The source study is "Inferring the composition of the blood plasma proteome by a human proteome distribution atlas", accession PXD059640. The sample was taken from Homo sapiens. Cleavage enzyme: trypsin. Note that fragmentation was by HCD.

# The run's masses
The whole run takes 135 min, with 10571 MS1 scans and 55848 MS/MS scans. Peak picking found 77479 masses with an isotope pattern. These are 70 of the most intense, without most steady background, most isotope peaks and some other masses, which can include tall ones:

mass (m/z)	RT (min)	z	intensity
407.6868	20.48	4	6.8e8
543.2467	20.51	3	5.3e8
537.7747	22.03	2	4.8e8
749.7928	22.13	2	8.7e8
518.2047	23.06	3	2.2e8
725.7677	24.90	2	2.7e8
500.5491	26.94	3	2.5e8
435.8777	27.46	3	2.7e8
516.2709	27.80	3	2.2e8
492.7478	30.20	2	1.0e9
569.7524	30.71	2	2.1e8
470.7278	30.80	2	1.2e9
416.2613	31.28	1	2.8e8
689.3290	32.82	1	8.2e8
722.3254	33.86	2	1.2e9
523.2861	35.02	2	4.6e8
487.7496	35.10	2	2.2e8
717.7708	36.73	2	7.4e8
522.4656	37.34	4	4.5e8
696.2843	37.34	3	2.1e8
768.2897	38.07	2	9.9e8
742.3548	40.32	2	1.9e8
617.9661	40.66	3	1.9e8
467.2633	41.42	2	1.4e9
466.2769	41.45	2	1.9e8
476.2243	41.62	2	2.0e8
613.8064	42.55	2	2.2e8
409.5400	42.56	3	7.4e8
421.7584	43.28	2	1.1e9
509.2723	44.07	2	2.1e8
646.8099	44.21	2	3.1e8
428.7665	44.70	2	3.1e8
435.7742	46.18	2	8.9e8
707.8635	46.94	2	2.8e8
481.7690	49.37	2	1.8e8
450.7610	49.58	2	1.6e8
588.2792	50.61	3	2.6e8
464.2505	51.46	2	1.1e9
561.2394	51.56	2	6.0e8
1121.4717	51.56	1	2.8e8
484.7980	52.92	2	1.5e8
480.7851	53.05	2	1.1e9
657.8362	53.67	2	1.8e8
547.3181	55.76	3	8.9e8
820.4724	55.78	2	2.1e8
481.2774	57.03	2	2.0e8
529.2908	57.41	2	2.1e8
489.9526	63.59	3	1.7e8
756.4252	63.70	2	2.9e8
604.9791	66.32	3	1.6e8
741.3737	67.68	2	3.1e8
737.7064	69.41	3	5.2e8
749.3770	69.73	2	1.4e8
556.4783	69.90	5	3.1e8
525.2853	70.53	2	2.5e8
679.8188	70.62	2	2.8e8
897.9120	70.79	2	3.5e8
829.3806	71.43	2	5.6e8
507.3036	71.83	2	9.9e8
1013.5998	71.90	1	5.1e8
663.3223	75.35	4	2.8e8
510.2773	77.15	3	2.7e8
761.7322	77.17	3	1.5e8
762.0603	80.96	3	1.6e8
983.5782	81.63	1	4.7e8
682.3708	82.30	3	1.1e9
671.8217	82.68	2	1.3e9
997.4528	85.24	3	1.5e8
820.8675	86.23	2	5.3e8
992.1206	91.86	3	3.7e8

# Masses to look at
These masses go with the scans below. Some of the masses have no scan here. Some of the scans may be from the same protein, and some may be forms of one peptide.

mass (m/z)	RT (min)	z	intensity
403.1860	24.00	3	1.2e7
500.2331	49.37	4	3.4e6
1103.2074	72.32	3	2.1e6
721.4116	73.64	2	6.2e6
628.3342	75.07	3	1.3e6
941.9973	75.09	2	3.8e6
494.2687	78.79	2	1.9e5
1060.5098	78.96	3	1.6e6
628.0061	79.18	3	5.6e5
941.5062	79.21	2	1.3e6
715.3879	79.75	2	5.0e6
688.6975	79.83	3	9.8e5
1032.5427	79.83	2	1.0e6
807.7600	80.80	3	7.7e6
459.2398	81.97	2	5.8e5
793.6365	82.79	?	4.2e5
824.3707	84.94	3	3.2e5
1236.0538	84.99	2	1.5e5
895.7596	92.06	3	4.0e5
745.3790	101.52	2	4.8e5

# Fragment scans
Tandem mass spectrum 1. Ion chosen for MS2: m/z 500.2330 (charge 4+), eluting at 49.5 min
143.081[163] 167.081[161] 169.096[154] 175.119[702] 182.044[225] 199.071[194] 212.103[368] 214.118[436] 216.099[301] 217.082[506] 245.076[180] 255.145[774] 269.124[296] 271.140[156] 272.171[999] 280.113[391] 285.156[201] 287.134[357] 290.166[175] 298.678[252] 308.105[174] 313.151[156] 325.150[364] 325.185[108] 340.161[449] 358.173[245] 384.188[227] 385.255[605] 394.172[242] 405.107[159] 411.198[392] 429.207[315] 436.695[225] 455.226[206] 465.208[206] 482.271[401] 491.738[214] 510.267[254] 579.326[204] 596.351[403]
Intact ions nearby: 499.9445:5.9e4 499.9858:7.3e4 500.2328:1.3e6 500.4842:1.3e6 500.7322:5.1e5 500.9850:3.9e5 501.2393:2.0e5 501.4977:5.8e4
Matched peaks: none
Candidate peptides: no confident match

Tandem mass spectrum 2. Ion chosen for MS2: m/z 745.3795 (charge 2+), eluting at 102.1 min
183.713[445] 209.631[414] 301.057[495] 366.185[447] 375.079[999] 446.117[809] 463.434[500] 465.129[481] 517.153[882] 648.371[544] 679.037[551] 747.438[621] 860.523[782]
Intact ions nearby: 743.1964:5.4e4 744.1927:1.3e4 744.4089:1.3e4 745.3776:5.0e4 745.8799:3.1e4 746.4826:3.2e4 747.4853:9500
Matched peaks: 648.37 [y_6], 747.44 [y_7 +V], 860.52 [y_8 +I], 375.08 [b_3 +C[Pyro-carbamidomethyl]C[Carbamidomethyl]A], 446.12 [b_4 +A], 517.15 [b_5 +A]
Candidate peptides: {"C[Pyro-carbamidomethyl]C[Carbamidomethyl]AAAIIVLTTTGR": 0.40}
From: Pyruvate kinase PKLR (PKLR, P30613), if the peptide is right

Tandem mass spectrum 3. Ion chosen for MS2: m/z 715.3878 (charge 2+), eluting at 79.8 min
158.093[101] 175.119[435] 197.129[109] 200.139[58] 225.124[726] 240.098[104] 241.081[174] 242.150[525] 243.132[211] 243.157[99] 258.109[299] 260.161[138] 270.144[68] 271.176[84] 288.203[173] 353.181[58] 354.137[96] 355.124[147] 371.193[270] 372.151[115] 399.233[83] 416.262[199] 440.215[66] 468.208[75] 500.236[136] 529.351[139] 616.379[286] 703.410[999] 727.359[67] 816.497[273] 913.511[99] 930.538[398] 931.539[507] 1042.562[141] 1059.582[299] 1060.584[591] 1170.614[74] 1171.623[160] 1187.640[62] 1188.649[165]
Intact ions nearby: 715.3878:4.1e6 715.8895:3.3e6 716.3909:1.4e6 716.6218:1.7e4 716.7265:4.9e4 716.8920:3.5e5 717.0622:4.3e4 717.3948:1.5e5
Matched peaks: 175.12 [y_1 +R], 288.20 [y_2 +L], 416.26 [y_3 +Q], 529.35 [y_4 +L], 616.38 [y_5 +S], 703.41 [y_6 +S], 816.50 [y_7 +I], 930.54 [y_8 +N], 1059.58 [y_9 +E], 1187.64 [y_10 +Q], 243.13 [b_2 +[Acetyl]-SI], 371.19 [b_3 +Q], 500.24 [b_4 +E], 727.36 [b_6 +NI], 158.09 [y_1-NH3], 271.18 [y_2-NH3], 399.23 [y_3-NH3], 913.51 [y_8-NH3], 1042.56 [y_9-NH3], 1170.61 [y_10-NH3], 225.12 [b_2-H2O], 353.18 [b_3-H2O], 240.10 [QE-H2O internal], 242.15 [IQ internal], 258.11 [QE internal], 372.15 [QEN internal]
Candidate peptides: {"[Acetyl]-SIQENISSLQLR": 0.99}
From: Pyruvate kinase PKLR (PKLR, P30613)

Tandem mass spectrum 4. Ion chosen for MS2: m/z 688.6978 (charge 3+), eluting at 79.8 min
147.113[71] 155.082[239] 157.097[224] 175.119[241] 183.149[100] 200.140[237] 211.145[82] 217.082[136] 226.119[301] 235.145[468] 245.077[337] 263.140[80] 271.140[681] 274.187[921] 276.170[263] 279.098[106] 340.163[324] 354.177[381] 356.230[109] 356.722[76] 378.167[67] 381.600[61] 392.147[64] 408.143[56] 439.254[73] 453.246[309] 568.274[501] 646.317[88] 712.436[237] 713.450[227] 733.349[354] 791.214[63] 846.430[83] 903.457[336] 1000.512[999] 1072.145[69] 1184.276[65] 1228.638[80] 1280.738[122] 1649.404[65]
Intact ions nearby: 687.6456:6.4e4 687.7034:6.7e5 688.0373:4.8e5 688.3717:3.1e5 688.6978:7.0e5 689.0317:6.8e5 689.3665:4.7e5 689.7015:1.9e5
Matched peaks: 175.12 [y_1 +R], 274.19 [y_2 +V], 646.32 [y_5 +EQD], 733.35 [y_6 +S], 846.43 [y_7 +L], 903.46 [y_8 +G], 1000.51 [y_9 +P], 157.10 [b_2 +GV], 271.14 [b_3 +N], 155.08 [PG internal], 183.15 [LP-CO internal], 211.15 [LP internal], 217.08 [SE internal], 226.12 [PGA internal], 354.18 [PGAQ internal], 453.25 [PGAQV internal], 568.27 [PGAQVD internal]
Candidate peptides: {"GVNLPGAQVDLPGLSEQDVR": 0.99}
From: Pyruvate kinase PKLR (PKLR, P30613)

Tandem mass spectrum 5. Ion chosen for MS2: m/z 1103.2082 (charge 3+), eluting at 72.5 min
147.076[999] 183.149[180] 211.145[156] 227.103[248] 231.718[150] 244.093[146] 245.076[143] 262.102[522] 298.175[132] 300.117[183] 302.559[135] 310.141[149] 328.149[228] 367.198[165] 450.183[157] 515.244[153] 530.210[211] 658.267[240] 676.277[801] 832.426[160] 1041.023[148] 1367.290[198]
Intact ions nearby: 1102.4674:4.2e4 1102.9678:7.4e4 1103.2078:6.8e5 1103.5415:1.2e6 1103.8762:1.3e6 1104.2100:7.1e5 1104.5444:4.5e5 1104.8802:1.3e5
Matched peaks: 147.08 [y_1 +Q], 262.10 [y_2 +D], 450.18 [y_4 +TS], 676.28 [y_6 +PE], 515.24 [b_5], 832.43 [b_16++], 244.09 [y_2-H2O], 245.08 [y_2-NH3], 658.27 [y_6-H2O], 183.15 [PL-CO internal], 211.15 [PL internal], 227.10 [PE internal], 298.18 [LPS internal], 300.12 [PSD internal], 310.14 [PET-H2O internal], 328.15 [PET internal], 530.21 [PETSD internal]
Candidate peptides: {"KSPSDVKPLPSPDTDVPLSSVEIENPETSDQ": 0.60}
From: Glycophorin-A (GYPA, P02724), if the peptide is right

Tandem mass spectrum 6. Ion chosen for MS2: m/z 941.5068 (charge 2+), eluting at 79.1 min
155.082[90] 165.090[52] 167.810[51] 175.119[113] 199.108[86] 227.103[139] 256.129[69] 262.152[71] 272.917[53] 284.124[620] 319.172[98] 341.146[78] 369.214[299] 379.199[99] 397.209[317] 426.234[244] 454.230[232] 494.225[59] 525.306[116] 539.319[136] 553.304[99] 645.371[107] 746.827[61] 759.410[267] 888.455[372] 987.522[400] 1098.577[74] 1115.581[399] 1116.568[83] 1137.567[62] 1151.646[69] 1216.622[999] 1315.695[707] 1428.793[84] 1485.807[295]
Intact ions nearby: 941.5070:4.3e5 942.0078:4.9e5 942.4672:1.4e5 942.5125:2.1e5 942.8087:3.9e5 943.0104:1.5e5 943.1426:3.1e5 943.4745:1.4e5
Matched peaks: 175.12 [y_1 +R], 262.15 [y_2 +S], 319.17 [y_3 +G], 645.37 [y_7], 759.41 [y_8 +N], 888.46 [y_9 +E], 987.52 [y_10 +V], 1115.58 [y_11 +Q], 1216.62 [y_12 +T], 1315.70 [y_13 +V], 1428.79 [y_14 +L], 1485.81 [y_15 +G], 397.21 [b_4], 454.23 [b_5 +G], 379.20 [b_4-H2O], 369.21 [a_4], 426.23 [a_5], 155.08 [GP internal], 199.11 [PE-CO internal], 227.10 [PE internal], 284.12 [GPE internal], 341.15 [GPEG internal]
Candidate peptides: {"IGPEGLVTQVENGGVLGSR": 0.99}
From: Pyruvate kinase PKLR (PKLR, P30613)

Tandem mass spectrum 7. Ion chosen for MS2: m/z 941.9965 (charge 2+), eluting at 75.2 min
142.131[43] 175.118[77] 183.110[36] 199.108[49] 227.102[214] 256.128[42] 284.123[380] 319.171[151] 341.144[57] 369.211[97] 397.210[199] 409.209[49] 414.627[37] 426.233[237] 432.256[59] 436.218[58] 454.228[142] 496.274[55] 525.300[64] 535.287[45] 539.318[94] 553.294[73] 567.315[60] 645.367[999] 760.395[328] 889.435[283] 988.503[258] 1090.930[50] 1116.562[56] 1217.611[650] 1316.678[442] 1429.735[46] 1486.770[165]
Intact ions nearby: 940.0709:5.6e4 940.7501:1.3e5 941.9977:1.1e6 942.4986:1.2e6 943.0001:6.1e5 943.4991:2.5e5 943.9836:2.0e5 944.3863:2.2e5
Relative to scan 6, this peptide measures about 0.98 Da heavier. Recurring here: scan 6's b_4, b_5, y_1, y_3 and y_7. Shifted by that mass: that scan's y_8 to 760.40, y_9 to 889.44, y_10 to 988.50, y_11 to 1116.56, y_12 to 1217.61.
Matched peaks: 175.12 [y_1 +R], 319.17 [y_3 +GS], 432.26 [y_4 +L], 645.37 [y_7 +GGV], 760.40 [y_8 +N[Deamidated]], 889.44 [y_9 +E], 988.50 [y_10 +V], 1116.56 [y_11 +Q], 1217.61 [y_12 +T], 1316.68 [y_13 +V], 1486.77 [y_15 +GL], 397.21 [b_4], 454.23 [b_5 +G], 567.32 [b_6 +L], 436.22 [b_5-H2O], 369.21 [a_4], 426.23 [a_5], 539.32 [a_6], 199.11 [PE-CO internal], 227.10 [PE internal], 284.12 [GPE internal], 341.14 [GPEG internal], 496.27 [PEGLV internal]
Candidate peptides: {"IGPEGLVTQVEN[Deamidated]GGVLGSR": 0.99}
From: Pyruvate kinase PKLR (PKLR, P30613)

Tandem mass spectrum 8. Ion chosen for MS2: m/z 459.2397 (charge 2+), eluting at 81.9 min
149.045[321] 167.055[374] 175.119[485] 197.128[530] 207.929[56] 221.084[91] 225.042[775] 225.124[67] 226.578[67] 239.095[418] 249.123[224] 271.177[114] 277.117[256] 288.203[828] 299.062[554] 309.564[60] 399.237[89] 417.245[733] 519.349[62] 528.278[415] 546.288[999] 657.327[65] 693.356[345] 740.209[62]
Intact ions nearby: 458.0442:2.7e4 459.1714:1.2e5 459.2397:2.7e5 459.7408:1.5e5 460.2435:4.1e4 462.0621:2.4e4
Matched peaks: 175.12 [y_1 +R], 288.20 [y_2 +L], 417.25 [y_3 +E], 546.29 [y_4 +E], 693.36 [y_5 +F], 225.12 [b_2 +[Gln->pyro-Glu]-QL], 271.18 [y_2-NH3], 399.24 [y_3-H2O], 528.28 [y_4-H2O], 197.13 [a_2], 249.12 [FE-CO internal], 277.12 [FE internal]
Candidate peptides: {"[Gln->pyro-Glu]-QLFEELR": 0.99}
From: Pyruvate kinase PKLR (PKLR, P30613) (or a close relative)

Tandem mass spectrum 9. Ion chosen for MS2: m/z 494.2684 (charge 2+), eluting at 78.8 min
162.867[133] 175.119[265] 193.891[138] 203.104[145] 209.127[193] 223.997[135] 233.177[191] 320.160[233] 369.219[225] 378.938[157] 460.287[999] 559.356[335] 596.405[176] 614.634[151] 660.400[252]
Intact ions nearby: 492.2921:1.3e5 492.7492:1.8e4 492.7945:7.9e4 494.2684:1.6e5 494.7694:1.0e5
Matched peaks: 175.12 [y_1 +R], 460.29 [y_4 +ATL], 559.36 [y_5 +V], 660.40 [y_6 +T]
Candidate peptides: {"[Acetyl]-MPGTVATLR": 0.99}
From: Transmembrane protein 198 (TMEM198, Q66K66)

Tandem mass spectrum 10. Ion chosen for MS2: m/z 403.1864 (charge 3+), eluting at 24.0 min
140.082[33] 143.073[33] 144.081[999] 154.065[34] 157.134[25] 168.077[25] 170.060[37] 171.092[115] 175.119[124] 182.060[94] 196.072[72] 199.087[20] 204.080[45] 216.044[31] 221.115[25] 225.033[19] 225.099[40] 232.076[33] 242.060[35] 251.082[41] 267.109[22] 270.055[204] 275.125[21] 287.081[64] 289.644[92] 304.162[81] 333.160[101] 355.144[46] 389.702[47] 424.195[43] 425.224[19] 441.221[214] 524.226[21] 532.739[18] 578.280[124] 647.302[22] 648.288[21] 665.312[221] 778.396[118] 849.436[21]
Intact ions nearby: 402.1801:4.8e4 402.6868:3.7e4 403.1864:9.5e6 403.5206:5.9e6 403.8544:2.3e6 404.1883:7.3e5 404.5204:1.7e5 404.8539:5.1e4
Matched peaks: 175.12 [y_1 +R], 578.28 [y_5], 289.64 [y_5++], 665.31 [y_6 +S], 333.16 [y_6++], 647.30 [y_6-H2O], 648.29 [y_6-NH3]
Candidate peptides: {"NDVDVSGTMNR": 0.30}
From: Heat shock 70 kDa protein 4 (HSPA4, P34932), if the peptide is right

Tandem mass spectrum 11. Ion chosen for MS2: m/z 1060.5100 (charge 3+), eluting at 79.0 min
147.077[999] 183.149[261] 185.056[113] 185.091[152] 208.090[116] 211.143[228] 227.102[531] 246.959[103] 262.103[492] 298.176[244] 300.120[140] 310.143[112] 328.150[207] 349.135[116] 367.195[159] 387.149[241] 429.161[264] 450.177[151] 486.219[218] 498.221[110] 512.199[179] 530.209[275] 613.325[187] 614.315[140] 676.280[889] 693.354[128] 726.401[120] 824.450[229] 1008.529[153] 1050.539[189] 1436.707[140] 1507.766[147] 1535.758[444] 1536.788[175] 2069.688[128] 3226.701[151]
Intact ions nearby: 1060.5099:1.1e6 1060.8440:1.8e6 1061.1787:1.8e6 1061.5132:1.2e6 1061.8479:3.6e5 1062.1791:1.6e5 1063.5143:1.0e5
Matched peaks: 147.08 [y_1 +Q], 262.10 [y_2 +D], 349.14 [y_3 +S], 450.18 [y_4 +T], 676.28 [y_6 +PE], 185.09 [b_2 +SP], 387.15 [b_4 +SD], 486.22 [b_5 +V], 614.32 [b_6 +K], 824.45 [b_8 +PL], 1008.53 [b_10 +PS], 1436.71 [b_14], 1535.76 [b_15 +V], 693.35 [b_7-H2O], 1507.77 [a_15], 183.15 [PL-CO internal], 211.14 [PL internal], 227.10 [PE internal], 298.18 [LPS internal], 300.12 [PSD internal], 328.15 [PET internal], 429.16 [PDTD internal], 498.22 [PSPDT internal], 530.21 [PETSD internal]
Candidate peptides: {"SPSDVKPLPSPDTDVPLSSVEIENPETSDQ": 0.90}
From: Glycophorin-A (GYPA, P02724)

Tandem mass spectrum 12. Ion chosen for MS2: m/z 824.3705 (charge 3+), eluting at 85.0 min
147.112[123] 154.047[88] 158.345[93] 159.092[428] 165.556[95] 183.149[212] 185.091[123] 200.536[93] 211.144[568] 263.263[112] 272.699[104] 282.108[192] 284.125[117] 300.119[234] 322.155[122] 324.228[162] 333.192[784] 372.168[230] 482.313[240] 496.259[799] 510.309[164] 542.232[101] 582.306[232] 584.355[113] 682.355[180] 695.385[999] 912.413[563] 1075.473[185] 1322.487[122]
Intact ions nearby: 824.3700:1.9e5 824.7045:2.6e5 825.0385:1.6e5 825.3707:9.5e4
Matched peaks: 147.11 [y_1 +K], 333.19 [y_2 +W], 496.26 [y_3 +Y], 682.36 [y_5 +SV], 912.41 [y_7 +DD], 1075.47 [y_8 +Y], 211.14 [b_2 +LP], 324.23 [b_3 +L], 510.31 [b_4 +W], 695.39 [b_6 +GQ], 183.15 [a_2], 482.31 [a_4], 185.09 [PS internal], 282.11 [PSD-H2O internal], 300.12 [PSD internal], 372.17 [WGQ internal], 582.31 [PLWGQ internal], 159.09 [Imm-W]
Candidate peptides: {"LPLWGQPSDQNC[Carbamidomethyl]YDDSVYWK": 0.99}
From: Ammonium transporter Rh type A (RHAG, Q02094)

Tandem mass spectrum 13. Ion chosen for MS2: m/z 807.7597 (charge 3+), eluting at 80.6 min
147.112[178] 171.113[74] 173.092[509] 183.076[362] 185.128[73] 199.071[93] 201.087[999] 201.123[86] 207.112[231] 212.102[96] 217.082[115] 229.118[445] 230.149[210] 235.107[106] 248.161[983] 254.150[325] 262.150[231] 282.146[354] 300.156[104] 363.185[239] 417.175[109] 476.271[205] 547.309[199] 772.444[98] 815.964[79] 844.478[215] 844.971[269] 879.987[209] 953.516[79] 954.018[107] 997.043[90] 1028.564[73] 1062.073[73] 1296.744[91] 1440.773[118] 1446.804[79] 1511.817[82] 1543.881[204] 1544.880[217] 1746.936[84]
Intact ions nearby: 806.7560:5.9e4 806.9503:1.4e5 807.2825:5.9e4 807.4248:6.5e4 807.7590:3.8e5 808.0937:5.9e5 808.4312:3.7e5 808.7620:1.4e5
Matched peaks: 147.11 [y_1 +K], 248.16 [y_2 +T], 363.19 [y_3 +D], 476.27 [y_4 +L], 547.31 [y_5 +A], 1446.80 [y_13], 1543.88 [y_14 +P], 772.44 [y_14++], 815.96 [y_15++ +S], 844.48 [y_16++ +G], 879.99 [y_17++ +A], 953.52 [y_18++ +F], 997.04 [y_19++ +S], 201.09 [b_2 +EA], 300.16 [b_3 +V], 230.15 [y_2-H2O], 183.08 [b_2-H2O], 282.15 [b_3-H2O], 173.09 [a_2], 171.11 [AV internal], 185.13 [AI internal], 199.07 [ES-H2O internal], 201.12 [LS internal], 207.11 [SF-CO internal], 217.08 [ES internal], 229.12 [VE internal], 235.11 [SF internal], 954.02 [y_18++ 13C], 1544.88 [y_14 13C]
Candidate peptides: {"EAVESFAGSPLSYRPVAIALDTK": 0.99}
From: Pyruvate kinase PKLR (PKLR, P30613)

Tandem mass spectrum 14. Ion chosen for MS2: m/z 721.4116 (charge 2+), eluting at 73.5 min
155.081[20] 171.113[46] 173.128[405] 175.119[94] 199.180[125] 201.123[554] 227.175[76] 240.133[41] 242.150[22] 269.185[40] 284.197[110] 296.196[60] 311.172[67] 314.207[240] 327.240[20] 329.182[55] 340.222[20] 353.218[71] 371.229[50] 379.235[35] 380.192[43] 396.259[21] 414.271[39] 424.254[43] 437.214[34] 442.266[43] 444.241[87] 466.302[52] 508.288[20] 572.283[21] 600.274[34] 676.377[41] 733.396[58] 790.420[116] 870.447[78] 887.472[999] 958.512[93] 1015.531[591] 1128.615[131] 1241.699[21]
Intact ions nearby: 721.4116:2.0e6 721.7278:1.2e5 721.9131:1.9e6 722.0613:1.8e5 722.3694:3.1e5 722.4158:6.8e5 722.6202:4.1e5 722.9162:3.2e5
Matched peaks: 175.12 [y_1 +R], 508.29 [y_4 +GYL], 676.38 [y_6 +PA], 733.40 [y_7 +G], 790.42 [y_8 +G], 887.47 [y_9 +P], 444.24 [y_9++], 958.51 [y_10 +A], 1015.53 [y_11 +G], 1128.62 [y_12 +I], 1241.70 [y_13 +L], 201.12 [b_2 +SI], 314.21 [b_3 +L], 870.45 [y_9-NH3], 296.20 [b_3-H2O], 466.30 [b_5-H2O], 173.13 [a_2], 155.08 [PG internal], 171.11 [IG internal], 199.18 [IL-CO internal], 227.18 [IL internal], 242.15 [IGA internal], 284.20 [LIG internal], 380.19 [PGGPA internal], 437.21 [PGGPAG internal]
Candidate peptides: {"SILIGAPGGPAGYLR": 0.99}
From: Pyruvate kinase PKLR (PKLR, P30613)

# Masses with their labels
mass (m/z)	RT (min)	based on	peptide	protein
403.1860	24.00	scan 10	NDVDVSGTMNR (only a guess)	HSPA4, if the peptide is right
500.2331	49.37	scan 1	not assigned	-
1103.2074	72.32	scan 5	KSPSDVKPLPSPDTDVPLSSVEIENPETSDQ (uncertain)	GYPA, if the peptide is right
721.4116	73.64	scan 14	SILIGAPGGPAGYLR	PKLR
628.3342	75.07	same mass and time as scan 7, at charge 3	IGPEGLVTQVEN[Deamidated]GGVLGSR	PKLR
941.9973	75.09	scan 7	IGPEGLVTQVEN[Deamidated]GGVLGSR	PKLR
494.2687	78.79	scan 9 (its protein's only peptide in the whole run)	[Acetyl]-MPGTVATLR	TMEM198 (rests on one peptide)
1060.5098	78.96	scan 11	SPSDVKPLPSPDTDVPLSSVEIENPETSDQ	GYPA
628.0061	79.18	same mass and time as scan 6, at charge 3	IGPEGLVTQVENGGVLGSR	PKLR
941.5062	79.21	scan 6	IGPEGLVTQVENGGVLGSR	PKLR
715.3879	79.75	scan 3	[Acetyl]-SIQENISSLQLR	PKLR
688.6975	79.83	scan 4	GVNLPGAQVDLPGLSEQDVR	PKLR
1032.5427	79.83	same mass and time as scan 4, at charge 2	GVNLPGAQVDLPGLSEQDVR	PKLR
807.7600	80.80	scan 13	EAVESFAGSPLSYRPVAIALDTK	PKLR
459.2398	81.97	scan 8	[Gln->pyro-Glu]-QLFEELR	PKLR (or a close relative)
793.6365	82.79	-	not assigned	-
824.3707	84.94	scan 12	LPLWGQPSDQNC[Carbamidomethyl]YDDSVYWK	RHAG
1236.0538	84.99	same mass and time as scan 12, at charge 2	LPLWGQPSDQNC[Carbamidomethyl]YDDSVYWK	RHAG
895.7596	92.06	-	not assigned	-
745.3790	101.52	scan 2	C[Pyro-carbamidomethyl]C[Carbamidomethyl]AAAIIVLTTTGR (only a guess)	PKLR, if the peptide is right

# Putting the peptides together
- Scans 3, 4, 6, 7, 8, 13 and 14: 6 peptides of Pyruvate kinase PKLR (PKLR, P30613). These scans cover residues 2-13, 26-40, 136-158, 231-249, 251-270 and 436-442 of its 574 residues. 1 of the peptides could also come from a close relative. Scan 2 may belong here too.